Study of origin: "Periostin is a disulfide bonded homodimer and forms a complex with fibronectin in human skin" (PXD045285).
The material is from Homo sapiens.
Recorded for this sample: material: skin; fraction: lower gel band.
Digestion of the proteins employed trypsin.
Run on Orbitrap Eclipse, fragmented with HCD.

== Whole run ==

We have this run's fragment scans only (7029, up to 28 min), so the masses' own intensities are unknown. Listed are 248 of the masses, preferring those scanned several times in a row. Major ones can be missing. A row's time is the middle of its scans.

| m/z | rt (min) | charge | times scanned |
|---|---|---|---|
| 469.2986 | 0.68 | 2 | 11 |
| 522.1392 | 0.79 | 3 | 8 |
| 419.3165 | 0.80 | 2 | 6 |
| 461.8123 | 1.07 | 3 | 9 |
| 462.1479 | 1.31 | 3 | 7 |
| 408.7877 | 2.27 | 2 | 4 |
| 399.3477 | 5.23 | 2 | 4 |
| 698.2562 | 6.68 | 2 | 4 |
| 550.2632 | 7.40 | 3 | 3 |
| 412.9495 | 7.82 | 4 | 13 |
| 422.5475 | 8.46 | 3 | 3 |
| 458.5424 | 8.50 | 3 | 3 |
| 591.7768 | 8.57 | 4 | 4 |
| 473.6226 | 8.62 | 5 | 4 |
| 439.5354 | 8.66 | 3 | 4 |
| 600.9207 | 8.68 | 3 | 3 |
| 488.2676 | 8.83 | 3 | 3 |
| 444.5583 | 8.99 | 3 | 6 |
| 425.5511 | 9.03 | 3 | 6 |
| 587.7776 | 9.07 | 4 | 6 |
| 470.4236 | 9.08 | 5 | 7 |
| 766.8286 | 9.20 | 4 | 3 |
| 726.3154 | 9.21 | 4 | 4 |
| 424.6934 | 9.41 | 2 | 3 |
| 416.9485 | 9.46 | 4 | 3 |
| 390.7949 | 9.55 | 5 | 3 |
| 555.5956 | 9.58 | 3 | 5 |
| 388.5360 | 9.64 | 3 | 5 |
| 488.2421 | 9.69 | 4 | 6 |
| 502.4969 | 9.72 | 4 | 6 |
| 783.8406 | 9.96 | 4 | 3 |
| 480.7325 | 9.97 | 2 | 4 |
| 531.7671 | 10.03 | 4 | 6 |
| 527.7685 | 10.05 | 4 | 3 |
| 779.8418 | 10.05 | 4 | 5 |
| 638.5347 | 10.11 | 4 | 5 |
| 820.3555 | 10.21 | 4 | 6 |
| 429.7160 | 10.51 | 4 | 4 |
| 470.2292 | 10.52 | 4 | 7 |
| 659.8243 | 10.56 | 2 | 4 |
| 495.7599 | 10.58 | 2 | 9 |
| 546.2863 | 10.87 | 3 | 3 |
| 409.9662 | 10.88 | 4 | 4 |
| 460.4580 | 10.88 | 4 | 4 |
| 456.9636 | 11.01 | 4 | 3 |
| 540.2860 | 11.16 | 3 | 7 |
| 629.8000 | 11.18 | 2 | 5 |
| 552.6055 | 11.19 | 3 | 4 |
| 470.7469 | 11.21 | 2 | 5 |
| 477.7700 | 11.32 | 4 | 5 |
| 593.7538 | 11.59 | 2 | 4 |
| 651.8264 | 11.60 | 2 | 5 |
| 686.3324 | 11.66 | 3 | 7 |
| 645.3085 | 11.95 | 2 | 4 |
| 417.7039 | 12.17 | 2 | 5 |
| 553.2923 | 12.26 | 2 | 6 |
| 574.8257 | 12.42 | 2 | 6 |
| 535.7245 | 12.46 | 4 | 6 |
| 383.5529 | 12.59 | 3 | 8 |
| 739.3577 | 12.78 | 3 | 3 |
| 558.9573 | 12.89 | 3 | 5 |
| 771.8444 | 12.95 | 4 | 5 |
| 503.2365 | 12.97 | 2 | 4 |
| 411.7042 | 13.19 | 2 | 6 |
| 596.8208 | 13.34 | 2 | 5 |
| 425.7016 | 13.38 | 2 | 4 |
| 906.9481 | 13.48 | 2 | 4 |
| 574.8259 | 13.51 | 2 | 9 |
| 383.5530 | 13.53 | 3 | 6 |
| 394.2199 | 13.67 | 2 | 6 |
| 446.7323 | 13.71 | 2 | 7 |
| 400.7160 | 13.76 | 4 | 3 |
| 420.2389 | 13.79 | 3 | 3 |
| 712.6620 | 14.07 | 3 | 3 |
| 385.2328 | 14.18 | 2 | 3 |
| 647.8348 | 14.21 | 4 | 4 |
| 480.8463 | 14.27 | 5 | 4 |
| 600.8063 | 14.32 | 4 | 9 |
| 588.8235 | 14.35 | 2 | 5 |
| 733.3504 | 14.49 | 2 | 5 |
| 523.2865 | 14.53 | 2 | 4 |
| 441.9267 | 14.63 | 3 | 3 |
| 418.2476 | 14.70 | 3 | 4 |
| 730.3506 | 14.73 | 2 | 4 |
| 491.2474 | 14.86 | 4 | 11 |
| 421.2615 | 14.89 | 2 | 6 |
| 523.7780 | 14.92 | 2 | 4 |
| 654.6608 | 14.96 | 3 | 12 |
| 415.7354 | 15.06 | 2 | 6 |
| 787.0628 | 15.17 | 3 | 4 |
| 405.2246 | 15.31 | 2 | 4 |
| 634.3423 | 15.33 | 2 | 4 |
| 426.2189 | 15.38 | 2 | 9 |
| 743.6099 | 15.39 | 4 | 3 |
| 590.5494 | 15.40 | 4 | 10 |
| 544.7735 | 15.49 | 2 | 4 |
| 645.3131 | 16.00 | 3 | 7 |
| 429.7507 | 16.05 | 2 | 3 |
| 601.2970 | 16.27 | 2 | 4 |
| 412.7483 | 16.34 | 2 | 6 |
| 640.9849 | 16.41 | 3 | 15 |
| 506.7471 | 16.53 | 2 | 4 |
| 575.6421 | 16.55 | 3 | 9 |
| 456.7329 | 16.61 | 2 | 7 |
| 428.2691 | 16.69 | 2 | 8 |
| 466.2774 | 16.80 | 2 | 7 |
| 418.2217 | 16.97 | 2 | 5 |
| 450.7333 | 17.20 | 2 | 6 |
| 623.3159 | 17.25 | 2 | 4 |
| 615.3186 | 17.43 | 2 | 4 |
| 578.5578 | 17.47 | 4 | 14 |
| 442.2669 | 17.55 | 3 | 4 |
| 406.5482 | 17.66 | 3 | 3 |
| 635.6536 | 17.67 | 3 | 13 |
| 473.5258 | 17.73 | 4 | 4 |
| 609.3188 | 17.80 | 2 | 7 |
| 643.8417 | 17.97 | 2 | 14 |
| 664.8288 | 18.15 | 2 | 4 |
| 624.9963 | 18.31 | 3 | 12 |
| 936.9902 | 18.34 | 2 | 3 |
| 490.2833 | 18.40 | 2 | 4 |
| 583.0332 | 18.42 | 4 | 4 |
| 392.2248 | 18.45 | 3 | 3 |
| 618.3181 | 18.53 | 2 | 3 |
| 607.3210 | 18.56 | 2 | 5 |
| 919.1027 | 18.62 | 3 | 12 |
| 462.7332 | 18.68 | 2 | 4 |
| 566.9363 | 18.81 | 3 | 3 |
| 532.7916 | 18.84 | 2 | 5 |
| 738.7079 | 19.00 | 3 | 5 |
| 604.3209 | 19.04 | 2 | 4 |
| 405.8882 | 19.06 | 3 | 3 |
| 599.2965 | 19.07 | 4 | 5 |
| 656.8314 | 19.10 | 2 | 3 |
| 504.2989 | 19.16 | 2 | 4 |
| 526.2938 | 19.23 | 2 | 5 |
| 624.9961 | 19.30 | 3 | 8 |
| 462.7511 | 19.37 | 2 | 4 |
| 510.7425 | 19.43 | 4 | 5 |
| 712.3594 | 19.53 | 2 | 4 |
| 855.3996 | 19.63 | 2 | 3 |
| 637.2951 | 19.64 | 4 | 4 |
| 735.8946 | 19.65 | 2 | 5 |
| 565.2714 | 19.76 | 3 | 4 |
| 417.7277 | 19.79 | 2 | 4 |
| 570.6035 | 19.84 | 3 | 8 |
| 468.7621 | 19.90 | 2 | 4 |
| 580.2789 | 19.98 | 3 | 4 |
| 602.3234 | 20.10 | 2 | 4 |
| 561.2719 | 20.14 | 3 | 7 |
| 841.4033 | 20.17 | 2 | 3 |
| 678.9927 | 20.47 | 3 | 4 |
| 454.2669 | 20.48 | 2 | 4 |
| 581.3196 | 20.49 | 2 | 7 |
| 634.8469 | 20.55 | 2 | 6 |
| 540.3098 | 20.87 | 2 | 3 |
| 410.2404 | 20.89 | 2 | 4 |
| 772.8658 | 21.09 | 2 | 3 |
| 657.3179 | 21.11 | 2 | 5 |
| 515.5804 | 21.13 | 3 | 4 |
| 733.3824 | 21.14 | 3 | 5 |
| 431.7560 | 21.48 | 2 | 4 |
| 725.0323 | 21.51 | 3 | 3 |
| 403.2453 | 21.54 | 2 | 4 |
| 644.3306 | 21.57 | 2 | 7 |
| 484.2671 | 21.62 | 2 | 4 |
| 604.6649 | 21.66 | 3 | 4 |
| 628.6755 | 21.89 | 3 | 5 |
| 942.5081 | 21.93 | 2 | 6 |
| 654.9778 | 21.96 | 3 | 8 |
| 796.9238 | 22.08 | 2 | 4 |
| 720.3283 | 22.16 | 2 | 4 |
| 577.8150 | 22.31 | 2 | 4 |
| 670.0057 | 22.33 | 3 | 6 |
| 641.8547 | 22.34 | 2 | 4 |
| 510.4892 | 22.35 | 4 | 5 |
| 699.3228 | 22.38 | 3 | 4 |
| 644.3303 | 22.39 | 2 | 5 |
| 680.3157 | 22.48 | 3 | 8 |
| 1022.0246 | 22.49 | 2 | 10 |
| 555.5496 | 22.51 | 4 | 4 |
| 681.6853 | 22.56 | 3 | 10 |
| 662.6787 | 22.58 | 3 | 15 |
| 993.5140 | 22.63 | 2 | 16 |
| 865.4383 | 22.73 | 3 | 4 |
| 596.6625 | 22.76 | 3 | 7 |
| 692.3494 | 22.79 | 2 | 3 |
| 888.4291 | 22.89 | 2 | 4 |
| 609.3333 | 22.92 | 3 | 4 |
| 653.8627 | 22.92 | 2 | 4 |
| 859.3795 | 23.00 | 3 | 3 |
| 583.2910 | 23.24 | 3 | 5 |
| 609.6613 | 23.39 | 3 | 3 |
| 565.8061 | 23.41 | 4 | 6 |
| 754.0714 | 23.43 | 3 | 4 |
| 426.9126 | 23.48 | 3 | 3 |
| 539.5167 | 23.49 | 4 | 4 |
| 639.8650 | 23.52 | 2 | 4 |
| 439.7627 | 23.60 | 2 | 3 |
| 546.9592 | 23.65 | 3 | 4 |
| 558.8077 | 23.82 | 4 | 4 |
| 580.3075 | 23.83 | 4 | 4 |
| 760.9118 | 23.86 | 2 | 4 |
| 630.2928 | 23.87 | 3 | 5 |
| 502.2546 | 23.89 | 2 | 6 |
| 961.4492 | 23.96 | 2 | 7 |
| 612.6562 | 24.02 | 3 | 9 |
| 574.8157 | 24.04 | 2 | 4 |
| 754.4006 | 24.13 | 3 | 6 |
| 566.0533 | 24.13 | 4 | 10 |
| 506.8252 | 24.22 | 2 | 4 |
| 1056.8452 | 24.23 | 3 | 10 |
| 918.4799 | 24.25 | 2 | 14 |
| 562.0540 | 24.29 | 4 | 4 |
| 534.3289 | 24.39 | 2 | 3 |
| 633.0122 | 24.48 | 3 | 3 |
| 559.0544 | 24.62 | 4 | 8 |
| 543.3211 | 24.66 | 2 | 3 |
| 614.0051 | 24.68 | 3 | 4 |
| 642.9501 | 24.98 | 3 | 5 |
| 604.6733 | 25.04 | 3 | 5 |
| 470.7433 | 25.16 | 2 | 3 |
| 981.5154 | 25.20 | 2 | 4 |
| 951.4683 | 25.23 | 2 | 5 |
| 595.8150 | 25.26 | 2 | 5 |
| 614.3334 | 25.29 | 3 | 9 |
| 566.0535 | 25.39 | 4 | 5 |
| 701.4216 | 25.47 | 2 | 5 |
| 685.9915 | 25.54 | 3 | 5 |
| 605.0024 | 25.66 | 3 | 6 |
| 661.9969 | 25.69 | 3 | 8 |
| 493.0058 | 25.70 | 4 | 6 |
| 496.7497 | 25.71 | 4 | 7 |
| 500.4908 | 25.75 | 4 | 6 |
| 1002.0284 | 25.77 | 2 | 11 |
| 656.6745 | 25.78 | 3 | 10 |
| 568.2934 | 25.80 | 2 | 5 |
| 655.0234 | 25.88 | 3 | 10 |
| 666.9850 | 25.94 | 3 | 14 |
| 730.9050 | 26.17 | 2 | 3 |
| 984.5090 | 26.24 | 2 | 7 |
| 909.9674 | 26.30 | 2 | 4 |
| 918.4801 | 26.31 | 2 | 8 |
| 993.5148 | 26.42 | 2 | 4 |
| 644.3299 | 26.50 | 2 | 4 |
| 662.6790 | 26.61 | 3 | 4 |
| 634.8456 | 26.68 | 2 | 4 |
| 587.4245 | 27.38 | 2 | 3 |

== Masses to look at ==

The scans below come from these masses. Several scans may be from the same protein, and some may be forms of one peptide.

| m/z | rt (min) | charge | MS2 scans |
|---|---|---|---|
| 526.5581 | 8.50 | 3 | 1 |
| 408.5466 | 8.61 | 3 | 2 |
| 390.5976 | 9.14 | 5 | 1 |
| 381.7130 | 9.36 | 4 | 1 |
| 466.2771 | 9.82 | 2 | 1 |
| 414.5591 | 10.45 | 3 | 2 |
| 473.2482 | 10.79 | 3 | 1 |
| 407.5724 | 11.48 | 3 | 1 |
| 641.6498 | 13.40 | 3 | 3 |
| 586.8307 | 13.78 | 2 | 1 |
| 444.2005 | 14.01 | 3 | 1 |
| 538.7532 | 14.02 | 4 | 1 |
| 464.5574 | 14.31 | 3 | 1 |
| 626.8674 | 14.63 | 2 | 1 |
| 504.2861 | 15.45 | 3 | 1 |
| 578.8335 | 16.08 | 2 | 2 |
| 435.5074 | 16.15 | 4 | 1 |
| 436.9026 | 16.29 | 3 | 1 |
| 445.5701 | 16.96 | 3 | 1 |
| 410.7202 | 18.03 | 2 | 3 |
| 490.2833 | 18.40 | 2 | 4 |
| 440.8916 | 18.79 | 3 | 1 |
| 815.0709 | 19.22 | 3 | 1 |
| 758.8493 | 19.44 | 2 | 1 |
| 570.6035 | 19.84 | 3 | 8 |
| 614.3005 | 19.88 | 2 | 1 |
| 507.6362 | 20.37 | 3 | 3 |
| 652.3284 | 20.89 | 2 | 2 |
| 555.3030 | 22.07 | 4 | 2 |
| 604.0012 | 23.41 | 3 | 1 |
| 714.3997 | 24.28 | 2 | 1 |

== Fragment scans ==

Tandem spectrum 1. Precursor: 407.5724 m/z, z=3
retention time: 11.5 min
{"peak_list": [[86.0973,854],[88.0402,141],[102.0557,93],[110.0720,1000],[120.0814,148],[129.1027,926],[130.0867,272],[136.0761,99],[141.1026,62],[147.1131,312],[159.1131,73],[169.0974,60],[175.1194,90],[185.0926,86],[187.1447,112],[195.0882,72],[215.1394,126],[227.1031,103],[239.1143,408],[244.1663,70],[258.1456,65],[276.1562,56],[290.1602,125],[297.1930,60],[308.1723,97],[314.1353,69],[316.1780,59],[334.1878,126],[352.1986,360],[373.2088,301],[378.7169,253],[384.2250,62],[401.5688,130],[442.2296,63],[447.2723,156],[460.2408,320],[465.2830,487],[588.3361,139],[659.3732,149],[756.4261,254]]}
Ranked matches:
- HTIIPAKSPEK (prob. 99%)
Assignments: 110.0720 (imm H); 129.1027 (y1-H2O); 86.0973 (imm L/I); 465.2830 (b4); 239.1143 (b2); 352.1986 (b3); 460.2408 (y4); 147.1131 (y1); 373.2088 (y3); 130.0867 (y1-NH3); 756.4261 (y7); 378.7169 (y7²⁺); 447.2723 (b4-H2O); 659.3732 (y6); 588.3361 (y5); 401.5688 (parent-H2O³⁺); 334.1878 (b3-H2O); 215.1394 (int TI); 187.1447 (int TI-CO); 227.1031 (int PE); 102.0557 (imm E); 185.0926 (int SP); 314.1353 (int SPE); 258.1456 (y2-H2O); 442.2296 (y4-H2O); 141.1026 (int PA-CO); 384.2250 (int PAKS); 297.1930 (int PAK); 169.0974 (int PA); 276.1562 (y2)

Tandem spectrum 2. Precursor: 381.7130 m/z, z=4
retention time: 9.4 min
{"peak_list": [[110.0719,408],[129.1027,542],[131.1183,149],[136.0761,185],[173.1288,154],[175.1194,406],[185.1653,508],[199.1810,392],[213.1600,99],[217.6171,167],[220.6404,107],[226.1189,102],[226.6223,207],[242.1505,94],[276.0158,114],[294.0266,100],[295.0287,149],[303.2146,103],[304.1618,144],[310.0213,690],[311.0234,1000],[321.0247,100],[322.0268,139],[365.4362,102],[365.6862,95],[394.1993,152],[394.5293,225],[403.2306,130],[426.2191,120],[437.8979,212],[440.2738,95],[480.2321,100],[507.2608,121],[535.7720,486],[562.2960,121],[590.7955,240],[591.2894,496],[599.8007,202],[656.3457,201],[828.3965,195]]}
Ranked matches:
- VLLQGK[Carbamidomethyl]GDSEHKR (prob. 70%)
- something unlisted (prob. 30%)
Assignments: 185.1653 (a2); 591.2894 (y10-NH3²⁺); 535.7720 (y9²⁺); 110.0719 (imm H); 175.1194 (y1); 590.7955 (y10-H2O²⁺); 437.8979 (y11³⁺); 599.8007 (y10²⁺); 656.3457 (y5); 828.3965 (y7); 507.2608 (y8²⁺); 220.6404 (y3²⁺); 303.2146 (y2); 213.1600 (b2); 440.2738 (y3); 242.1505 (int LQ)

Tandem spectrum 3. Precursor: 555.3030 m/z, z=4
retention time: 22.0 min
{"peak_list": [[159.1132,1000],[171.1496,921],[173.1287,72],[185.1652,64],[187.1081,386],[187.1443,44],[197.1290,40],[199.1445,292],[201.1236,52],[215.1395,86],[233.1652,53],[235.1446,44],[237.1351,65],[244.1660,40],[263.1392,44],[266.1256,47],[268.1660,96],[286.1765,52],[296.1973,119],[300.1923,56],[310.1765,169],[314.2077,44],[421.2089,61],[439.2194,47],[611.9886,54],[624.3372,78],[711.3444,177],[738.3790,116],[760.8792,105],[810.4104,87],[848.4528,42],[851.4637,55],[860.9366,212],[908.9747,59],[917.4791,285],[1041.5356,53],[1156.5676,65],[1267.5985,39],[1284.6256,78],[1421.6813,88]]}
Ranked matches:
- VVSVLTVVHQDW[Trp->Kynurenin]LNGKEYK (prob. 90%)
Assignments: 159.1132 (int VS-CO); 171.1496 (a2); 187.1081 (int VS); 199.1445 (b2); 917.4791 (y15²⁺); 860.9366 (y14²⁺); 711.3444 (y11²⁺); 310.1765 (y2); 296.1973 (int VLT-H2O); 738.3790 (y6); 760.8792 (y12²⁺); 268.1660 (b3-H2O); 1421.6813 (y11); 810.4104 (y13²⁺); 215.1395 (int LT); 624.3372 (y5); 1284.6256 (y10); 173.1287 (int TV-CO); 1156.5676 (y9); 237.1351 (int VH); 421.2089 (y3-H2O); 908.9747 (y15-NH3²⁺); 300.1923 (int SVL); 851.4637 (y7); 611.9886 (y15³⁺); 1041.5356 (y8); 201.1236 (int TV); 286.1765 (b3); 266.1256 (int HQ); 439.2194 (y3); 187.1443 (int LT-CO); 314.2077 (int VLT); 197.1290 (int LT-H2O); 1267.5985 (y10-NH3)

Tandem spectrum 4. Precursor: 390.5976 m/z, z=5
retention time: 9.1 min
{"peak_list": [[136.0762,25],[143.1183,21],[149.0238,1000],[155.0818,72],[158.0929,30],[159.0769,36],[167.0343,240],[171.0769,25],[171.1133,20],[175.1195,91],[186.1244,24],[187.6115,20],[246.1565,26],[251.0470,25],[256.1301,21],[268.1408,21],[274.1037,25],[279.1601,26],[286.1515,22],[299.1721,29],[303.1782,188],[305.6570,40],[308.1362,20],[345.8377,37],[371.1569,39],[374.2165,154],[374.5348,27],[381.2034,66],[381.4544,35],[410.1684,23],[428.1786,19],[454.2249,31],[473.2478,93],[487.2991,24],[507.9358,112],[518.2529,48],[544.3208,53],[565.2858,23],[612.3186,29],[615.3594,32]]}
Ranked matches:
- GPTGDP[Oxidation]GKNGDKGHAGLAGAR (prob. 70%)
- something unlisted (prob. 30%)
Assignments: 303.1782 (y3); 374.2165 (y4); 507.9358 (y16³⁺); 175.1195 (y1); 155.0818 (b2); 544.3208 (y6); 371.1569 (int PTGD); 615.3594 (y7); 158.0929 (y1-NH3); 612.3186 (y13²⁺); 299.1721 (int P[Oxidation]GK); 246.1565 (y2); 274.1037 (int TGD); 487.2991 (y5); 565.2858 (y18³⁺); 410.1684 (b5-H2O); 286.1515 (y3-NH3); 256.1301 (b3); 187.6115 (y4²⁺); 428.1786 (b5)

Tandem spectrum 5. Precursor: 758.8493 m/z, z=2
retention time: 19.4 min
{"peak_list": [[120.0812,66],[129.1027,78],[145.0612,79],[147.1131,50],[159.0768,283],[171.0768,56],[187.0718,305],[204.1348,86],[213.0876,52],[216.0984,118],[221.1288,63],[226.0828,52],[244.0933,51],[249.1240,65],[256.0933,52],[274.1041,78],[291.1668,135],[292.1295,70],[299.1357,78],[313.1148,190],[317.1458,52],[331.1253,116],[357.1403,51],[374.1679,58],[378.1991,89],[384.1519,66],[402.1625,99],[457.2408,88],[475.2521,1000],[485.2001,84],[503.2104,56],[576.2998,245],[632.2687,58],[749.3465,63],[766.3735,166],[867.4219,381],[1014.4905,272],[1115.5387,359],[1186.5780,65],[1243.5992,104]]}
Ranked matches:
- DASGATFTW[Trp->Kynurenin]TPSSGK (prob. 90%)
Assignments: 475.2521 (y5); 867.4219 (y8); 1115.5387 (y10); 187.0718 (b2); 159.0768 (a2); 1014.4905 (y9); 576.2998 (y6); 313.1148 (b4-H2O); 766.3735 (y7); 291.1668 (y3); 216.0984 (int ASG); 331.1253 (b4); 1243.5992 (y12); 402.1625 (b5); 378.1991 (y4); 457.2408 (y5-H2O); 204.1348 (y2); 485.2001 (b6-H2O); 145.0612 (int SG); 274.1041 (b3); 129.1027 (y1-H2O); 292.1295 (int TW[Trp->Kynurenin]); 384.1519 (b5-H2O); 120.0812 (imm F); 249.1240 (int TF); 1186.5780 (y11); 749.3465 (y7-NH3); 221.1288 (int TF-CO); 632.2687 (b7-H2O); 374.1679 (a5); 503.2104 (b6); 317.1458 (int SGAT); 256.0933 (b3-H2O); 147.1131 (y1)

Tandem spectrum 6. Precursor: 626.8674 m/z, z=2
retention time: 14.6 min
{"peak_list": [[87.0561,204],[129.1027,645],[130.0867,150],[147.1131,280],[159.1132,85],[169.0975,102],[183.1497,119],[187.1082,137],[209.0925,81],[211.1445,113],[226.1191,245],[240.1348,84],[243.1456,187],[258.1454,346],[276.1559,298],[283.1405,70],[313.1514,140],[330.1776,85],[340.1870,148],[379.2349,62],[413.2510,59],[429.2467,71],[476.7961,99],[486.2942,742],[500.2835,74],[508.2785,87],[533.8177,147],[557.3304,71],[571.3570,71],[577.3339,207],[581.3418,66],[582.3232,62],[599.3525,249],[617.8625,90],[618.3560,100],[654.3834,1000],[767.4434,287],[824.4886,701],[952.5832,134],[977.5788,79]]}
Ranked matches:
- VSNKGLPAPIEK (prob. 99%)
Assignments: 654.3834 (y6); 486.2942 (y4); 824.4886 (y8); 129.1027 (y1-H2O); 258.1454 (y2-H2O); 276.1559 (y2); 767.4434 (b8); 147.1131 (y1); 599.3525 (b6); 577.3339 (y11²⁺); 87.0561 (imm N); 243.1456 (int NK); 130.0867 (y1-NH3); 340.1870 (int PIE); 533.8177 (y10²⁺); 187.1082 (b2); 952.5832 (y9); 183.1497 (int LP-CO); 211.1445 (int LP); 169.0975 (b2-H2O); 618.3560 (parent-NH3²⁺); 476.7961 (y9²⁺); 617.8625 (parent-H2O²⁺); 508.2785 (int PAPIE); 159.1132 (a2); 330.1776 (int SNK); 977.5788 (b10); 571.3570 (a6); 557.3304 (y5); 429.2467 (b4); 283.1405 (b3-H2O); 581.3418 (b6-H2O); 582.3232 (b6-NH3); 379.2349 (int LPAP); 413.2510 (int NKGL)

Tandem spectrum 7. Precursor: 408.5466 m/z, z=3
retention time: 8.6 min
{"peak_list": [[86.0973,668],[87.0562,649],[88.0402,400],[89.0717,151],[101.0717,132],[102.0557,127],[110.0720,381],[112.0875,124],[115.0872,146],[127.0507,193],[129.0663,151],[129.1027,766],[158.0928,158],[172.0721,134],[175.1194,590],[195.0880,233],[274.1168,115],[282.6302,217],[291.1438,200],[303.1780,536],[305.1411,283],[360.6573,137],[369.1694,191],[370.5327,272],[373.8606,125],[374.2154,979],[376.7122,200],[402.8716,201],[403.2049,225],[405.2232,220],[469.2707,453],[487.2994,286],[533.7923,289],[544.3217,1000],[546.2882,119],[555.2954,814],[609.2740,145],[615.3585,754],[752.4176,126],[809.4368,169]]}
Ranked matches:
- NGDKGHAGLAGAR (prob. 99%)
Assignments: 544.3217 (y6); 374.2154 (y4); 555.2954 (y12²⁺); 615.3585 (y7); 86.0973 (imm L/I); 87.0562 (a1); 175.1194 (y1); 303.1780 (y3); 469.2707 (y10²⁺); 88.0402 (imm D); 110.0720 (imm H); 487.2994 (y5); 305.1411 (b6²⁺); 370.5327 (y12³⁺); 195.0880 (int GH); 403.2049 (parent-NH3³⁺ isotope); 405.2232 (y9²⁺); 402.8716 (parent-NH3³⁺); 376.7122 (y8²⁺); 369.1694 (b8²⁺); 809.4368 (y9); 158.0928 (y1-NH3); 129.0663 (int AG); 609.2740 (b6); 360.6573 (b8-NH3²⁺); 172.0721 (b2); 101.0717 (int AG-CO); 752.4176 (y8); 112.0875 (imm R-NH3); 546.2882 (y12-H2O²⁺)

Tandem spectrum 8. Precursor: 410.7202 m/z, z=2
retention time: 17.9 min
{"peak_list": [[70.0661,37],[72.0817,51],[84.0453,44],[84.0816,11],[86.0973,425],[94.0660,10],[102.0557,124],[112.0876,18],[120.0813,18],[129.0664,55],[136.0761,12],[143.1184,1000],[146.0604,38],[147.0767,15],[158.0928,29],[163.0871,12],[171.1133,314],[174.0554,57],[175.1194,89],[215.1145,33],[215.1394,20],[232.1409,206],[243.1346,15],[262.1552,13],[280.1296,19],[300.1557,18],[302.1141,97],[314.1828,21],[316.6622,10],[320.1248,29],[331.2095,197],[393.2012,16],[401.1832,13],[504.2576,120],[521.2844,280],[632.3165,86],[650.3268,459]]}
Ranked matches:
- GLEW[Trp->Kynurenin]VGR (prob. 90%)
Assignments: 143.1184 (a2); 650.3268 (y5); 86.0973 (imm L/I); 171.1133 (b2); 521.2844 (y4); 232.1409 (y2); 331.2095 (y3); 102.0557 (imm E); 504.2576 (y4-NH3); 302.1141 (int EW[Trp->Kynurenin]-H2O); 175.1194 (y1); 632.3165 (y5-H2O); 72.0817 (imm V); 84.0453 (imm E-H2O); 215.1145 (y2-NH3); 320.1248 (int EW[Trp->Kynurenin]); 158.0928 (y1-NH3); 314.1828 (y3-NH3); 215.1394 (int LE-CO); 112.0876 (imm R-NH3); 300.1557 (b3); 243.1346 (int LE); 316.6622 (y5-H2O²⁺)

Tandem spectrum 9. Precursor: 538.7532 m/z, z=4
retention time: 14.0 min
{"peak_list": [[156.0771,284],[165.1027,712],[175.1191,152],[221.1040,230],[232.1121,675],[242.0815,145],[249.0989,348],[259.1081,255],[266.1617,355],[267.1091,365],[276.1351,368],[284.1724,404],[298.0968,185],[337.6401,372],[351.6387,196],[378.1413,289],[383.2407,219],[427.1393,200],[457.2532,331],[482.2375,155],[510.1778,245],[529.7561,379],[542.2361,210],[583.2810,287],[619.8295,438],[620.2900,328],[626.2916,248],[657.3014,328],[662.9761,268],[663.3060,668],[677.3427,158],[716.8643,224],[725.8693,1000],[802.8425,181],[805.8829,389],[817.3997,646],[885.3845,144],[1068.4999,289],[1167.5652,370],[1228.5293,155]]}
Ranked matches:
- FQEHC[Carbamidomethyl]PDLERQEAEVHK (prob. 99%)
Assignments: 725.8693 (y12²⁺); 619.8295 (y10²⁺); 284.1724 (y2); 805.8829 (y13²⁺); 276.1351 (b2); 266.1617 (y2-H2O); 583.2810 (y14³⁺); 259.1081 (b2-NH3); 626.2916 (y15³⁺); 510.1778 (int HC[Carbamidomethyl]PD); 716.8643 (y12-H2O²⁺); 383.2407 (y3); 542.2361 (b4); 427.1393 (int EHC[Carbamidomethyl]); 351.6387 (b5²⁺); 677.3427 (y11²⁺); 885.3845 (b14²⁺)

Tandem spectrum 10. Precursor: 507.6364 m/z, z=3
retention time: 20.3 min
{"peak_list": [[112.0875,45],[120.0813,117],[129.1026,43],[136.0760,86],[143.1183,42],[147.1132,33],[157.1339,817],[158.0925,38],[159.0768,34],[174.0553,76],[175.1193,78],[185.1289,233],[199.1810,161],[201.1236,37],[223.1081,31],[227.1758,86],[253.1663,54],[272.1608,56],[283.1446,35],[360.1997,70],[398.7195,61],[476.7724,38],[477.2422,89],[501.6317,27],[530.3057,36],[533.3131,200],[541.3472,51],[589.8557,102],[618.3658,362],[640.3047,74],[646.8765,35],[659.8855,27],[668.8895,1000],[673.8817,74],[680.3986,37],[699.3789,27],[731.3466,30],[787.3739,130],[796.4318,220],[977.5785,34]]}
Ranked matches:
- AITGILRPPLEQGR (prob. 99%)
Assignments: 668.8895 (y12²⁺); 157.1339 (a2); 618.3658 (y11²⁺); 185.1289 (b2); 796.4318 (y7); 533.3131 (y9²⁺); 199.1810 (int IL-CO); 589.8557 (y10²⁺); 227.1758 (int IL); 175.1193 (y1); 360.1997 (y3); 398.7195 (y7²⁺); 272.1608 (int ITG); 112.0875 (imm R-NH3); 476.7724 (y8²⁺); 158.0925 (y1-NH3); 159.0768 (int TG); 501.6317 (parent-H2O³⁺); 659.8855 (y12-H2O²⁺); 699.3789 (y6)

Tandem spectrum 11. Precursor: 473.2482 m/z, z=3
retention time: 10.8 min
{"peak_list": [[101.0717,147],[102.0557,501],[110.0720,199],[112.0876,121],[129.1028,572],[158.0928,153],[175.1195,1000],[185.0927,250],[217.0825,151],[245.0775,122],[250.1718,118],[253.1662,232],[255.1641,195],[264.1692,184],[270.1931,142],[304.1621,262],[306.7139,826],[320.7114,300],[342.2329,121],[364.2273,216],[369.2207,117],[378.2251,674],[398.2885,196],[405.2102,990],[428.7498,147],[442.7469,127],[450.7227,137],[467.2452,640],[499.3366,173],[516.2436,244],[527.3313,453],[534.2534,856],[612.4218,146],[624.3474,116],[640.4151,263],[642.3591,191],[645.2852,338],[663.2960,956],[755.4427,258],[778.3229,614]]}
Ranked matches:
- IRKELDEETER (prob. 99%)
Assignments: 175.1195 (y1); 405.2102 (y3); 663.2960 (y5); 534.2534 (y4); 378.2251 (b6²⁺); 467.2452 (parent-H2O³⁺); 778.3229 (y6); 102.0557 (imm E); 527.3313 (b4); 645.2852 (y5-H2O); 320.7114 (b5²⁺); 640.4151 (b5); 304.1621 (y2); 755.4427 (b6); 516.2436 (y4-H2O); 253.1662 (b2-NH3); 398.2885 (b3); 255.1641 (b4-H2O²⁺); 264.1692 (b4²⁺); 499.3366 (a4); 158.0928 (y1-NH3); 217.0825 (int DE-CO); 612.4218 (a5); 270.1931 (b2); 442.7469 (b7²⁺); 245.0775 (int DE); 112.0876 (imm R-NH3); 369.2207 (b6-H2O²⁺)

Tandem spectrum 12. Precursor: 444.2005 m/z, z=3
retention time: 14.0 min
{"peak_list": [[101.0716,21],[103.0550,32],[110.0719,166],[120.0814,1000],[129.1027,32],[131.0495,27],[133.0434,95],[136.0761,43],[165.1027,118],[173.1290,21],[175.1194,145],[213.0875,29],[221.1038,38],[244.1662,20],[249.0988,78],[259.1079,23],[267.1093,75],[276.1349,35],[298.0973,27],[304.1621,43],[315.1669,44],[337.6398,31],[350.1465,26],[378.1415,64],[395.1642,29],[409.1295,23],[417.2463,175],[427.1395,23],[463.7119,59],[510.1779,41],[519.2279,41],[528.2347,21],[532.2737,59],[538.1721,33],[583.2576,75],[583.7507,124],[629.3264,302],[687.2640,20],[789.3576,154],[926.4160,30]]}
Ranked matches:
- FQEHC[Carbamidomethyl]PDLER (prob. 99%)
Assignments: 120.0814 (imm F); 629.3264 (y5); 417.2463 (y3); 110.0719 (imm H); 789.3576 (y6); 175.1194 (y1); 583.7507 (y9-NH3²⁺); 133.0434 (imm C(cam)); 249.0988 (int EH-H2O); 267.1093 (int EH); 583.2576 (y9-H2O²⁺); 532.2737 (y4); 463.7119 (y7²⁺); 315.1669 (y5²⁺); 304.1621 (y2); 519.2279 (y8-H2O²⁺); 510.1779 (int HC[Carbamidomethyl]PD); 276.1349 (b2); 926.4160 (y7); 213.0875 (int PD); 298.0973 (int HC[Carbamidomethyl]); 409.1295 (int EHC[Carbamidomethyl]-H2O); 259.1079 (b2-NH3); 427.1395 (int EHC[Carbamidomethyl]); 528.2347 (y8²⁺); 101.0716 (imm Q)

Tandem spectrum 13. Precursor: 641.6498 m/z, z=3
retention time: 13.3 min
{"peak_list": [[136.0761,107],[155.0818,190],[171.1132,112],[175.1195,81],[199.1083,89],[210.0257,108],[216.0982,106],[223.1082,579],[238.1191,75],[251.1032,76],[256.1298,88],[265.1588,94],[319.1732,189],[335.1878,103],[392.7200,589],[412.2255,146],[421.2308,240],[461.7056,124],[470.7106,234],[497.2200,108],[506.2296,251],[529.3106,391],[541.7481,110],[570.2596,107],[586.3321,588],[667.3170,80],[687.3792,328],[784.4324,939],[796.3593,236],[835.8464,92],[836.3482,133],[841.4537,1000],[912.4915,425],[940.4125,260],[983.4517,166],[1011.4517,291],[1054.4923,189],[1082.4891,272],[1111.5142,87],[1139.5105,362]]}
Ranked matches:
- GERGPP[Oxidation]GESGAAGPTGPIGSR (prob. 65%)
- something unlisted (prob. 35%)
Assignments: 841.4537 (y9); 784.4324 (y8); 392.7200 (y8²⁺); 586.3321 (y6); 912.4915 (y10); 529.3106 (y5); 1139.5105 (b13); 687.3792 (y7); 1011.4517 (b11); 1082.4891 (b12); 940.4125 (b10); 506.2296 (b11²⁺); 421.2308 (y9²⁺); 796.3593 (b8); 470.7106 (b10²⁺); 155.0818 (int GP); 319.1732 (y3); 1054.4923 (a12); 983.4517 (a11); 412.2255 (y9-H2O²⁺); 461.7056 (b10-H2O²⁺); 171.1132 (int IG); 541.7481 (b12²⁺); 497.2200 (b11-H2O²⁺); 570.2596 (b13²⁺); 216.0982 (int SGA); 335.1878 (y7-H2O²⁺); 265.1588 (y5²⁺); 199.1083 (int PT); 256.1298 (int GPT); 1111.5142 (a13); 175.1195 (y1); 667.3170 (b7); 238.1191 (int GPT-H2O)

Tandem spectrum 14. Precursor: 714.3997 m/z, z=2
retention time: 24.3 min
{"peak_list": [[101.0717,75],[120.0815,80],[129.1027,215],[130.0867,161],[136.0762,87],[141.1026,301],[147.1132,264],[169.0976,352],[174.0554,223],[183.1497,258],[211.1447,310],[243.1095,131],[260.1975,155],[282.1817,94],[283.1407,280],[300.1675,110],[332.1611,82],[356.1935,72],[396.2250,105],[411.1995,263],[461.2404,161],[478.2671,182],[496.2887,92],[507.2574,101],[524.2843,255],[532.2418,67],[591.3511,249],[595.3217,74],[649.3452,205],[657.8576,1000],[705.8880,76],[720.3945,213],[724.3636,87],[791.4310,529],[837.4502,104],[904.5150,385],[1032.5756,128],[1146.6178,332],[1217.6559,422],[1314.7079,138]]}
Ranked matches:
- IPANQLAELW[Dioxidation]LK (prob. 90%)
Assignments: 657.8576 (y11²⁺); 791.4310 (y6); 1217.6559 (y10); 904.5150 (y7); 169.0976 (int PA); 1146.6178 (y9); 211.1447 (b2); 141.1026 (int PA-CO); 283.1407 (int PAN); 147.1132 (y1); 411.1995 (int PANQ); 183.1497 (a2); 524.2843 (b5); 591.3511 (y4); 129.1027 (y1-H2O); 720.3945 (y5); 649.3452 (y11-NH3²⁺); 478.2671 (y3); 130.0867 (y1-NH3); 461.2404 (y3-NH3); 260.1975 (y2); 1314.7079 (y11); 243.1095 (int NQ); 1032.5756 (y8); 396.2250 (b4); 837.4502 (b8); 507.2574 (b5-NH3); 282.1817 (b3); 496.2887 (a5); 332.1611 (int LW[Dioxidation]); 705.8880 (parent-NH3²⁺); 101.0717 (imm Q); 595.3217 (int PANQLA); 356.1935 (int NQL); 532.2418 (int AELW[Dioxidation])

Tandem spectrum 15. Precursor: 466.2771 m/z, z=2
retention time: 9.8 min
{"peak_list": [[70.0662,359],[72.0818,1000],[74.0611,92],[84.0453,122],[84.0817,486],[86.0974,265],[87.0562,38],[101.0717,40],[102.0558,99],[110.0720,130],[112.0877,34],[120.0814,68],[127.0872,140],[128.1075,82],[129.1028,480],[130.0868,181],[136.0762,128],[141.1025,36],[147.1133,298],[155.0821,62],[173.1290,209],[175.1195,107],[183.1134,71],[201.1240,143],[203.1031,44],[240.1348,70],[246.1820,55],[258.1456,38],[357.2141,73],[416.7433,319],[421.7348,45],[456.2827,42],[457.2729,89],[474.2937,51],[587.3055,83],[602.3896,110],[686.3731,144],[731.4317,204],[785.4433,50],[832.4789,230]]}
Ranked matches:
- VTEKEVVK (prob. 99%)
Assignments: 72.0818 (imm V); 84.0817 (imm K-NH3); 129.1028 (y1-H2O); 416.7433 (y7²⁺); 147.1133 (y1); 832.4789 (y7); 173.1290 (a2); 731.4317 (y6); 130.0868 (y1-NH3); 686.3731 (b6); 201.1240 (b2); 84.0453 (imm E-H2O); 602.3896 (y5); 102.0558 (imm E); 74.0611 (imm T); 457.2729 (parent-H2O²⁺); 587.3055 (b5); 357.2141 (y6-H2O²⁺); 183.1134 (b2-H2O); 240.1348 (int EK-H2O); 246.1820 (y2); 474.2937 (y4); 785.4433 (b7); 456.2827 (y4-H2O); 258.1456 (int EK)

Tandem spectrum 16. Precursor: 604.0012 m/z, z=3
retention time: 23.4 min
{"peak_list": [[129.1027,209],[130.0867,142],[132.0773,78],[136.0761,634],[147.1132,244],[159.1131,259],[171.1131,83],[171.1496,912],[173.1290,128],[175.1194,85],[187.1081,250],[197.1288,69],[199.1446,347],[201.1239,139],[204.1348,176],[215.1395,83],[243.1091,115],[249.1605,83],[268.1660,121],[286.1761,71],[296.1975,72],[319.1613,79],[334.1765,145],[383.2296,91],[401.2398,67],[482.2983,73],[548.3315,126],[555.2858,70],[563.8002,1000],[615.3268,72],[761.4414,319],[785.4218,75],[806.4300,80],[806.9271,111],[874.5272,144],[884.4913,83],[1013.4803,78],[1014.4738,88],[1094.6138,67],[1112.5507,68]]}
Ranked matches:
- VVSVLTVVHQDW[Oxidation]LNGK (prob. 25%)
- something unlisted (prob. 75%)
Assignments: 171.1496 (a2); 199.1446 (b2); 187.1081 (y2-NH3); 147.1132 (y1); 129.1027 (y1-H2O); 204.1348 (y2); 130.0867 (y1-NH3); 268.1660 (b3-H2O); 806.9271 (y14²⁺ isotope); 806.4300 (y14²⁺); 1013.4803 (y8); 286.1761 (b3); 1112.5507 (y9); 401.2398 (int SVLT)

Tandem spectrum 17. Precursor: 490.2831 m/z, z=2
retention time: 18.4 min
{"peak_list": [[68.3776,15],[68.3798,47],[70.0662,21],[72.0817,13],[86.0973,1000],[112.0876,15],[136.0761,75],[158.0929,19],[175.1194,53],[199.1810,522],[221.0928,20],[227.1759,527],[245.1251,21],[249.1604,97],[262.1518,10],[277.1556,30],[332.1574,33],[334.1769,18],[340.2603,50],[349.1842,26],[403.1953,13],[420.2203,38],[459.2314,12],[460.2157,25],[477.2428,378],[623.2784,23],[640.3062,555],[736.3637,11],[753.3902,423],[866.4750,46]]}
Ranked matches:
- LLIYGASSR (prob. 99%)
Assignments: 86.0973 (imm L/I); 640.3062 (y6); 227.1759 (b2); 199.1810 (a2); 753.3902 (y7); 477.2428 (y5); 249.1604 (int IY-CO); 136.0761 (imm Y); 175.1194 (y1); 340.2603 (b3); 866.4750 (y8); 420.2203 (y4); 332.1574 (y3-NH3); 277.1556 (int IY); 349.1842 (y3); 460.2157 (y5-NH3); 623.2784 (y6-NH3); 245.1251 (y2-NH3); 221.0928 (int YG); 158.0929 (y1-NH3); 334.1769 (int IYG); 112.0876 (imm R-NH3); 403.1953 (y4-NH3); 459.2314 (y5-H2O); 736.3637 (y7-NH3); 262.1518 (y2)

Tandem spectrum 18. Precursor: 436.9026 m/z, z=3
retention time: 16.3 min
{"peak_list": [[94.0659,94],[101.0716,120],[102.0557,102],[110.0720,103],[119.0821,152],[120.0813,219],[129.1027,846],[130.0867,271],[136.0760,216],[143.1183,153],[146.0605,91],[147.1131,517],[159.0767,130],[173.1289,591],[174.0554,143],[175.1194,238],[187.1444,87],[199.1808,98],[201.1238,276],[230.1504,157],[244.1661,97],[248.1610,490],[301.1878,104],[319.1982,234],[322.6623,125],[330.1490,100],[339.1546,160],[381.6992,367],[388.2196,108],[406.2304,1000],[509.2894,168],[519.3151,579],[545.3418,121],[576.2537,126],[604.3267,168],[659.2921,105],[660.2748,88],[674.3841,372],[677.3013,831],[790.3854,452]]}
Ranked matches:
- TW[Trp->Kynurenin]RNDLISATK (prob. 90%)
Assignments: 406.2304 (y4); 129.1027 (y1-H2O); 677.3013 (b5); 173.1289 (int IS-CO); 519.3151 (y5); 147.1131 (y1); 248.1610 (y2); 790.3854 (b6); 201.1238 (int IS); 130.0867 (y1-NH3); 319.1982 (y3); 509.2894 (y9²⁺); 604.3267 (y10²⁺); 339.1546 (b5²⁺); 230.1504 (y2-H2O); 159.0767 (int SA); 576.2537 (int W[Trp->Kynurenin]RND); 388.2196 (y4-H2O); 659.2921 (b5-H2O); 301.1878 (y3-H2O); 330.1490 (b5-H2O²⁺); 660.2748 (b5-NH3)

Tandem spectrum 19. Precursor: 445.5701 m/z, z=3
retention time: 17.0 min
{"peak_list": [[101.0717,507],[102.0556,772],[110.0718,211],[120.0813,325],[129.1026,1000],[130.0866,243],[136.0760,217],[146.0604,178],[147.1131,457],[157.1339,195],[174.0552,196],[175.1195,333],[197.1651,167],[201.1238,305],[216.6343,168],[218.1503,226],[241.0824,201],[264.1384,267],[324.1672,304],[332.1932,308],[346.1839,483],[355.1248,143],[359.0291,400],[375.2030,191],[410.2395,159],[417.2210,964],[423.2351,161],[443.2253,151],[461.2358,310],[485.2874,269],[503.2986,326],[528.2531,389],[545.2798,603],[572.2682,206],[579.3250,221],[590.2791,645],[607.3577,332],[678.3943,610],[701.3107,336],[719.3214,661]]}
Ranked matches:
- KIW[Trp->Kynurenin]ALEEENAK (prob. 85%)
- something unlisted (prob. 15%)
Assignments: 129.1026 (y1-H2O); 102.0556 (imm E); 719.3214 (y6); 590.2791 (y5); 147.1131 (y1); 701.3107 (y6-H2O); 503.2986 (b4); 461.2358 (y4); 332.1932 (y3); 201.1238 (y2-NH3); 485.2874 (b4-H2O); 130.0866 (y1-NH3); 218.1503 (y2); 572.2682 (y5-H2O); 375.2030 (int IW[Trp->Kynurenin]A); 216.6343 (b3²⁺); 443.2253 (y4-H2O)

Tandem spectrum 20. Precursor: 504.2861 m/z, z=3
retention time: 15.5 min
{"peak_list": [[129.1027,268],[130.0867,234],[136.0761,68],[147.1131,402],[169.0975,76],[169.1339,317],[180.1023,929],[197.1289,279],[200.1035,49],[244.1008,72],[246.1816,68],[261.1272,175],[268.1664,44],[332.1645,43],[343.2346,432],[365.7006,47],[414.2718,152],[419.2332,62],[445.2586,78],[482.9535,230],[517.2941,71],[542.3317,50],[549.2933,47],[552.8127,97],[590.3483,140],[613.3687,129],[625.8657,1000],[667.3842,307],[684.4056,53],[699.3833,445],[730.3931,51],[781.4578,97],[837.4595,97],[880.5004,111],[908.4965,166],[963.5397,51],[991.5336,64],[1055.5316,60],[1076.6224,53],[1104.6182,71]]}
Ranked matches:
- LM[Oxidation]ALREPAAQAPVK (prob. 99%)
Assignments: 625.8657 (y12²⁺); 699.3833 (y13²⁺); 343.2346 (y3); 147.1131 (y1); 667.3842 (y7-NH3); 197.1289 (b2-CH4SO); 129.1027 (y1-H2O); 130.0867 (y1-NH3); 482.9535 (parent-CH4SO³⁺); 261.1272 (b2); 414.2718 (y4); 590.3483 (y11²⁺); 613.3687 (y6); 781.4578 (y8); 169.0975 (int PA); 1104.6182 (b11-CH4SO); 246.1816 (y2); 684.4056 (y7); 730.3931 (b6); 542.3317 (y5); 200.1035 (int AQ); 549.2933 (b10²⁺); 365.7006 (b6²⁺); 268.1664 (b3-CH4SO); 332.1645 (b3)

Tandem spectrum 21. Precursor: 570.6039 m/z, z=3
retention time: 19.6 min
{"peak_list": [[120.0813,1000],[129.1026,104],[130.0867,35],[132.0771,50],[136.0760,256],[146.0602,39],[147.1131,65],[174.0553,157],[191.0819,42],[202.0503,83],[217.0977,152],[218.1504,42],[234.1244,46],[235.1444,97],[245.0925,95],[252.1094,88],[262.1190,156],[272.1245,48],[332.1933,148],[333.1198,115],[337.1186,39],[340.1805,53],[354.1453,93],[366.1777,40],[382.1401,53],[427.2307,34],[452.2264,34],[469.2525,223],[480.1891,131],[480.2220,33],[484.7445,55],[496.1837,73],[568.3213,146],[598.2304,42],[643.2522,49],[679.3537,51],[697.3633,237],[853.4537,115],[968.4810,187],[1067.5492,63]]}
Ranked matches: unknown

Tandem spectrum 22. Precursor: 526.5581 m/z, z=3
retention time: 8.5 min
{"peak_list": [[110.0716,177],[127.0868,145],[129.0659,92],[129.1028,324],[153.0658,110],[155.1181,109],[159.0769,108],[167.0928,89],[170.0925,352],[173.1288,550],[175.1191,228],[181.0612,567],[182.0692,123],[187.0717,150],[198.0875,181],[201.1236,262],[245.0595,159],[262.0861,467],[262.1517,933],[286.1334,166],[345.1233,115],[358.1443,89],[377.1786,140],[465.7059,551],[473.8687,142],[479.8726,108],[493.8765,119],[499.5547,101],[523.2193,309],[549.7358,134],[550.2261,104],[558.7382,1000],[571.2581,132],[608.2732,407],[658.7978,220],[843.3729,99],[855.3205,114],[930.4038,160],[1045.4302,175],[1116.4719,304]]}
Ranked matches:
- NM[Oxidation]TVADSGTNH[Carbamidomethyl]DSR (prob. 90%)
Assignments: 558.7382 (y10²⁺); 262.1517 (y2); 465.7059 (y8²⁺); 173.1288 (int TV-CO); 262.0861 (b2); 608.2732 (y11²⁺); 523.2193 (y9²⁺); 1116.4719 (y10); 201.1236 (int TV); 175.1191 (y1); 658.7978 (y12²⁺); 198.0875 (b2-CH4SO); 110.0716 (imm H); 1045.4302 (y9); 286.1334 (y4²⁺); 930.4038 (y8); 245.0595 (b2-NH3); 187.0717 (int AD); 377.1786 (y3); 549.7358 (y10-H2O²⁺); 571.2581 (y4); 345.1233 (b3-H2O); 159.0769 (int GT); 550.2261 (y10-NH3²⁺); 843.3729 (y7)

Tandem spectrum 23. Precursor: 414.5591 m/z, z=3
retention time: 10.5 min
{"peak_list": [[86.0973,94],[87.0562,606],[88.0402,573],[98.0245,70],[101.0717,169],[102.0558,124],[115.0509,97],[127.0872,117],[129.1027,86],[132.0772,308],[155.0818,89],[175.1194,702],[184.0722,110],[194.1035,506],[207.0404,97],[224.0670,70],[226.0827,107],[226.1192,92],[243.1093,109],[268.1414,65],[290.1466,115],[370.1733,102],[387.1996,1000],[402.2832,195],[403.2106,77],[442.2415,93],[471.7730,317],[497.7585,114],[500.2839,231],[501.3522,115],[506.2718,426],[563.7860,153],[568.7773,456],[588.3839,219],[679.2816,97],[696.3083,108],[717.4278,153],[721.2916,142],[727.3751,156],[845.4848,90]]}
Ranked matches:
- NQGPQESVVRK (prob. 99%)
Assignments: 87.0562 (a1); 471.7730 (y8²⁺); 500.2839 (y9²⁺); 588.3839 (y5); 402.2832 (y3); 101.0717 (imm Q); 717.4278 (y6); 102.0558 (imm E); 501.3522 (y4); 243.1093 (b2); 226.0827 (b2-NH3); 845.4848 (y7); 129.1027 (y1-H2O)

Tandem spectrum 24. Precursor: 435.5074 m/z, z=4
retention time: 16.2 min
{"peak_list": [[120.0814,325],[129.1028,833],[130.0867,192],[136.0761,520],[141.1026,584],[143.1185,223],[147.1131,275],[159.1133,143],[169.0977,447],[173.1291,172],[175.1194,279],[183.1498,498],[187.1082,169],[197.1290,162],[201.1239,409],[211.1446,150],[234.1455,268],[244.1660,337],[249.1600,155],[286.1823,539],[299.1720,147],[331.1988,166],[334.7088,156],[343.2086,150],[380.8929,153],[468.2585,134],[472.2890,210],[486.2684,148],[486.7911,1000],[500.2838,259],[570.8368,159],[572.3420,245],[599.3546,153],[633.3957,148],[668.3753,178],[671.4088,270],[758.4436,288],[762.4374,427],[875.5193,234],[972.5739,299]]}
Compared with scan 6, this peptide measures about 486.28 Da heavier. The peaks in common include scan 6's b2, b6 and y1. Moved by the same mass: scan 6's y2 to 762.4374 (y6 here), y4 to 972.5739 (y8 here).
Ranked matches:
- VSNKGLPAPIEK[Carbamidomethyl]TISK (prob. 70%)
- something unlisted (prob. 30%)
Assignments: 486.7911 (y8²⁺); 129.1028 (y1-H2O); 169.0977 (b2-H2O); 762.4374 (y6); 972.5739 (y8); 147.1131 (y1); 234.1455 (y2); 875.5193 (y7); 130.0867 (y1-NH3); 187.1082 (b2); 570.8368 (y10²⁺); 599.3546 (b6); 380.8929 (y10³⁺); 486.2684 (b5); 633.3957 (y5); 159.1133 (a2); 468.2585 (b5-H2O)

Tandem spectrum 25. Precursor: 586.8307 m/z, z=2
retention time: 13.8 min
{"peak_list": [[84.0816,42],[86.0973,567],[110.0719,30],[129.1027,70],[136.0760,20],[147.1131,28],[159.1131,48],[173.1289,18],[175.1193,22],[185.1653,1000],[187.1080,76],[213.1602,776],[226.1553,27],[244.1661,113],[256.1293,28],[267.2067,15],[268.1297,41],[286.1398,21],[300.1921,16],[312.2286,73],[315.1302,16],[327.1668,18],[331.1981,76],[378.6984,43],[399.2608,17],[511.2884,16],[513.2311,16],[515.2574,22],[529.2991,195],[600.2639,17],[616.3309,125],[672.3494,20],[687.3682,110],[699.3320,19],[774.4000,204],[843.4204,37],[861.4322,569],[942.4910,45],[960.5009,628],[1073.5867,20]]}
Ranked matches: none found

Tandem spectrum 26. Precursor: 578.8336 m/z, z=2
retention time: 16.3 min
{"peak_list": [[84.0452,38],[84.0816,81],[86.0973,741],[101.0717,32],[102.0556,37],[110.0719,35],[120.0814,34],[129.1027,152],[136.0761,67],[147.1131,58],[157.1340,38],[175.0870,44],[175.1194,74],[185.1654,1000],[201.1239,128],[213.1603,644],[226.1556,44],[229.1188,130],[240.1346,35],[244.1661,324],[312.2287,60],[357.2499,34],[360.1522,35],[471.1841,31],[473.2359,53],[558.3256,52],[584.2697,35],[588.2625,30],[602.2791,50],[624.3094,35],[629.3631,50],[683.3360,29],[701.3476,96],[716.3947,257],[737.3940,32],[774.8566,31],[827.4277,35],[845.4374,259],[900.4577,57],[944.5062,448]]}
Ranked matches:
- VIVESASNIPK (prob. 99%)
Assignments: 185.1654 (a2); 86.0973 (imm L/I); 213.1603 (b2); 944.5062 (y9); 244.1661 (y2); 845.4374 (y8); 716.3947 (y7); 129.1027 (y1-H2O); 229.1188 (int VE); 201.1239 (int VE-CO); 84.0816 (imm K-NH3); 312.2287 (b3); 147.1131 (y1); 558.3256 (y5); 629.3631 (y6); 226.1556 (y2-H2O); 84.0452 (imm E-H2O); 102.0556 (imm E); 827.4277 (y8-H2O); 360.1522 (int SASN); 357.2499 (y3)

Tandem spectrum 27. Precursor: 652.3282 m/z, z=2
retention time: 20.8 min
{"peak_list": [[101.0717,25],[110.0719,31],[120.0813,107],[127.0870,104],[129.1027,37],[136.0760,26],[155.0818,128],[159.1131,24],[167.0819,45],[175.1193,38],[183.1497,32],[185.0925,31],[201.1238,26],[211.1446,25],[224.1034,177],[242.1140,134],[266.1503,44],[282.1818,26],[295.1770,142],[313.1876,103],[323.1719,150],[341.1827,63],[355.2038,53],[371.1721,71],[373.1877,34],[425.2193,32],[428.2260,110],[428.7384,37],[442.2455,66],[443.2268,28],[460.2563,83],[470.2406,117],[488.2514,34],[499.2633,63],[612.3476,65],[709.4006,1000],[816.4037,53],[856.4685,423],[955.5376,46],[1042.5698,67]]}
Ranked matches:
- GPSVFP[Oxidation]LAPC[Carbamidomethyl]SR (prob. 20%)
- GPSVFPLAP[Oxidation]C[Carbamidomethyl]SR (prob. 15%)
- something unlisted (prob. 65%)
Assignments for the leading candidate: 224.1034 (b3-H2O); 323.1719 (b4-H2O); 242.1140 (b3); 155.0818 (b2); 470.2406 (b5-H2O); 120.0813 (imm F); 127.0870 (a2); 313.1876 (a4); 460.2563 (a5); 341.1827 (b4); 816.4037 (y7); 175.1193 (y1); 488.2514 (b5); 282.1818 (int LAP)

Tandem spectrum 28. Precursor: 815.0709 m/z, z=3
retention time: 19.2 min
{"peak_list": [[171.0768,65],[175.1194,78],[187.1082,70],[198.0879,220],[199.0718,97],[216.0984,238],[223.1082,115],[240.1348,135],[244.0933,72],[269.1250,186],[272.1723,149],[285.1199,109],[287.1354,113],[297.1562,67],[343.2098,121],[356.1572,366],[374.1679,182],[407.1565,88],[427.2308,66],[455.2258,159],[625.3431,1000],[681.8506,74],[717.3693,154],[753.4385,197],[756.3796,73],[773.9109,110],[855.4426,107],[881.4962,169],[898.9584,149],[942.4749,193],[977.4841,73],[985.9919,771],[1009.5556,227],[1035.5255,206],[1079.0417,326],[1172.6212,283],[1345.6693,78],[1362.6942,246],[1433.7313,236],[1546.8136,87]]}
Ranked matches:
- ASQSVSSSYLAW[Trp->Kynurenin]YQQKPGQAPR (prob. 90%)
Assignments: 625.3431 (y6); 985.9919 (y17²⁺); 356.1572 (b4-H2O); 1079.0417 (y19²⁺); 1172.6212 (y10); 1362.6942 (y11); 216.0984 (int SQ); 1433.7313 (y12); 1009.5556 (y9); 198.0879 (int SQ-H2O); 1035.5255 (y18²⁺); 753.4385 (y7); 942.4749 (y16²⁺); 269.1250 (b3-H2O); 374.1679 (b4); 881.4962 (y8); 455.2258 (b5-H2O); 717.3693 (y12²⁺); 272.1723 (y2); 898.9584 (y15²⁺); 343.2098 (y3); 287.1354 (b3); 773.9109 (y13²⁺); 855.4426 (y14²⁺); 1546.8136 (y13); 175.1194 (y1); 1345.6693 (y11-NH3); 681.8506 (y11²⁺); 977.4841 (y17-NH3²⁺); 187.1082 (int SV); 297.1562 (int QAP)

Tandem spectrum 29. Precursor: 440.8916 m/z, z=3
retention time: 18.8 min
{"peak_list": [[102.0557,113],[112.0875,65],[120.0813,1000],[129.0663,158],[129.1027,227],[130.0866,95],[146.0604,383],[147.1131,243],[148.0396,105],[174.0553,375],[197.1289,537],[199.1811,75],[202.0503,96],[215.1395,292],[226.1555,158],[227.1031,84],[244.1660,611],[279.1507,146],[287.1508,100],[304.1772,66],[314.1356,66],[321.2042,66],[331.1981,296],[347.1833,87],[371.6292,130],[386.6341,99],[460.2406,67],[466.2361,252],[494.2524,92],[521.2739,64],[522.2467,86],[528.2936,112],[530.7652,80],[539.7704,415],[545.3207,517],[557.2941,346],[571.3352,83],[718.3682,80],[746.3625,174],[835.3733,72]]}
Ranked matches:
- EIFRW[Dioxidation]PESPK (prob. 90%)
Assignments: 120.0813 (imm F); 244.1660 (y2); 539.7704 (y8²⁺); 557.2941 (y5); 331.1981 (y3); 215.1395 (a2); 466.2361 (y7²⁺); 147.1131 (y1); 129.1027 (y1-H2O); 746.3625 (b5-H2O); 226.1555 (y2-H2O); 279.1507 (y5²⁺); 102.0557 (a1); 528.2936 (b4-H2O); 130.0866 (y1-NH3); 522.2467 (int FRW[Dioxidation]); 227.1031 (int PE); 530.7652 (y8-H2O²⁺); 460.2406 (y4); 304.1772 (int FR); 314.1356 (int PES); 112.0875 (imm R-NH3)

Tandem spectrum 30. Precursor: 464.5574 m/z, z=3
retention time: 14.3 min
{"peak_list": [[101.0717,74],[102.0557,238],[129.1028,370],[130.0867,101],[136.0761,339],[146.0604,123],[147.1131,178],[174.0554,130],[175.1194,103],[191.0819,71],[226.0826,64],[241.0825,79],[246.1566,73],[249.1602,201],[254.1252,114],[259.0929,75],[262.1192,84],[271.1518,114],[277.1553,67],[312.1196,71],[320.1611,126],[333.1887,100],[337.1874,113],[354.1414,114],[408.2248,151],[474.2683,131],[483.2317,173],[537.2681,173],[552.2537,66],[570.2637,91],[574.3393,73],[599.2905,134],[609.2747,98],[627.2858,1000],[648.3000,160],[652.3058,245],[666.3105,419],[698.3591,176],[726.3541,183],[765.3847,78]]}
Ranked matches:
- NRPDSGVEEAW[Trp->Kynurenin]K (prob. 90%)
Assignments: 627.2858 (b6); 666.3105 (y5); 129.1028 (y1-H2O); 102.0557 (imm E); 726.3541 (b7); 147.1131 (y1); 698.3591 (a7); 537.2681 (y4); 483.2317 (b4); 648.3000 (y5-H2O); 408.2248 (y3); 599.2905 (a6); 320.1611 (y2-NH3); 254.1252 (b2-NH3); 271.1518 (b2); 337.1874 (y2); 130.0867 (y1-NH3); 609.2747 (b6-H2O); 570.2637 (b5); 262.1192 (int AW[Trp->Kynurenin]); 241.0825 (int EE-H2O); 765.3847 (y6); 259.0929 (int EE); 552.2537 (b5-H2O)

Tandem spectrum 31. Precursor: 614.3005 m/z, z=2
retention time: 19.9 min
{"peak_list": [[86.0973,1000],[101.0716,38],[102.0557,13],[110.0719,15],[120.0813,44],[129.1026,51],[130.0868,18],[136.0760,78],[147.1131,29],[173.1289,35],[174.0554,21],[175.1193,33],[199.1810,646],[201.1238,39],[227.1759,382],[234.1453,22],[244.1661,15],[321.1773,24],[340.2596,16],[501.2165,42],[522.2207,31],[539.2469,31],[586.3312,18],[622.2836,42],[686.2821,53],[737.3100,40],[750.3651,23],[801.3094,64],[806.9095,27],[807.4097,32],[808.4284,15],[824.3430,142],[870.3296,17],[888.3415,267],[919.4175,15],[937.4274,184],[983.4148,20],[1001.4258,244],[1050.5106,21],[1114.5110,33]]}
Ranked matches:
- LLLSDM[Oxidation]W[Dioxidation]SSK (prob. 90%)
Assignments: 86.0973 (imm L/I); 199.1810 (a2); 227.1759 (b2); 888.3415 (y7); 1001.4258 (y8); 937.4274 (y8-CH4SO); 824.3430 (y7-CH4SO); 801.3094 (y6); 686.2821 (y5); 129.1026 (y1-H2O); 501.2165 (y8²⁺); 622.2836 (y5-CH4SO); 737.3100 (y6-CH4SO); 201.1238 (int LS); 173.1289 (int LS-CO); 1114.5110 (y9); 539.2469 (y4); 522.2207 (y4-NH3); 147.1131 (y1); 321.1773 (y3); 234.1453 (y2); 1050.5106 (y9-CH4SO); 983.4148 (y8-H2O); 130.0868 (y1-NH3); 870.3296 (y7-H2O); 340.2596 (b3)

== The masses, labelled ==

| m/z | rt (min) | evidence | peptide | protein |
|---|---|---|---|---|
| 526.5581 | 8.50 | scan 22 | NM[Oxidation]TVADSGTNH[Carbamidomethyl]DSR | PPL |
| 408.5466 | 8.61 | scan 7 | NGDKGHAGLAGAR | COL1A2 |
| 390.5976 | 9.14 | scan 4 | GPTGDP[Oxidation]GKNGDKGHAGLAGAR (uncertain) | COL1A2, if the peptide is right |
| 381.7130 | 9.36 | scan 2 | VLLQGK[Carbamidomethyl]GDSEHKR (uncertain) | MYH9, if the peptide is right |
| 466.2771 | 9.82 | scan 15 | VTEKEVVK | PPL |
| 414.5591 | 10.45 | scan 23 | NQGPQESVVRK | PPL |
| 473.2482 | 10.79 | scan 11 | IRKELDEETER | PPL |
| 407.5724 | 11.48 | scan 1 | HTIIPAKSPEK | MYOF |
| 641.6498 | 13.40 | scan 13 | GERGPP[Oxidation]GESGAAGPTGPIGSR (uncertain) | COL1A2, if the peptide is right |
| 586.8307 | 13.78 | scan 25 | unknown | - |
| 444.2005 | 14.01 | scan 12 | FQEHC[Carbamidomethyl]PDLER | PPL |
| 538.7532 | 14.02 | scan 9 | FQEHC[Carbamidomethyl]PDLERQEAEVHK | PPL |
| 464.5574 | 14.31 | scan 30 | NRPDSGVEEAW[Trp->Kynurenin]K | PPL |
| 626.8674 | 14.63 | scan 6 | VSNKGLPAPIEK | IGHG2 |
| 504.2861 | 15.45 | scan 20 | LM[Oxidation]ALREPAAQAPVK | Immunoglobulin delta heavy chain (P0DOX3) (or a close relative) |
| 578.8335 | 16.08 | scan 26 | VIVESASNIPK | MYOF |
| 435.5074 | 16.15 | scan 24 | VSNKGLPAPIEK[Carbamidomethyl]TISK (uncertain) | IGHG2, if the peptide is right |
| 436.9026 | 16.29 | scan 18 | TW[Trp->Kynurenin]RNDLISATK | ITIH2 |
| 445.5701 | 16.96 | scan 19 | KIW[Trp->Kynurenin]ALEEENAK | PPL |
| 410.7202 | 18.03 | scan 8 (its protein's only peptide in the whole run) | GLEW[Trp->Kynurenin]VGR | IGHV3-72 (or a close relative) (rests on one peptide) |
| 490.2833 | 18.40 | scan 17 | LLIYGASSR | IGKV3-20 |
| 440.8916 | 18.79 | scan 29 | EIFRW[Dioxidation]PESPK | Immunoglobulin delta heavy chain (P0DOX3) (or a close relative) |
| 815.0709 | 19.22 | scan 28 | ASQSVSSSYLAW[Trp->Kynurenin]YQQKPGQAPR | IGKV3-20 |
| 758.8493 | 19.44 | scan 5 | DASGATFTW[Trp->Kynurenin]TPSSGK | Immunoglobulin alpha-2 heavy chain (P0DOX2) (or a close relative) |
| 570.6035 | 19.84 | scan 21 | unknown | - |
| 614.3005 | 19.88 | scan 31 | LLLSDM[Oxidation]W[Dioxidation]SSK | PKP1 |
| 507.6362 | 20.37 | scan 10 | AITGILRPPLEQGR | PPL |
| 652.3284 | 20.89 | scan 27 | GPSVFP[Oxidation]LAPC[Carbamidomethyl]SR (only a guess) | IGHG2 (or a close relative), if the peptide is right |
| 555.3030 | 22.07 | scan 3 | VVSVLTVVHQDW[Trp->Kynurenin]LNGKEYK | IGHG2 |
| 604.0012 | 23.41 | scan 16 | VVSVLTVVHQDW[Oxidation]LNGK (only a guess) | IGHG2, if the peptide is right |
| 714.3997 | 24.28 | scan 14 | IPANQLAELW[Dioxidation]LK | MYOF |

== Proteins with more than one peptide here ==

- Scans 1, 14 and 26: 3 peptides of Myoferlin (MYOF, Q9NZM1). These scans cover residues 4-14, 682-693 and 1908-1918 of its 2061 residues.
- Scans 3 and 6: 2 peptides of Immunoglobulin heavy constant gamma 2 (IGHG2, P01859). These scans cover residues 181-199 and 202-213 of its 395 residues. Scans 16, 24 and 27 may belong here too.
- Scans 9, 10, 11, 12, 15, 19, 22, 23 and 30: 9 peptides of Periplakin (PPL, O60437). These scans cover residues 524-537, 690-706, 883-905, 925-935, 1052-1059, 1157-1167 and 1598-1611 of its 1756 residues.
- Scans 17 and 28: 2 peptides of Immunoglobulin kappa variable 3-20 (IGKV3-20, P01619). These scans cover residues 45-75 of its 116 residues.
- Scans 20 and 29: 2 peptides of Immunoglobulin delta heavy chain (P0DOX3). These scans cover residues 225-234 and 390-403 of its 512 residues. Each could also come from a close relative.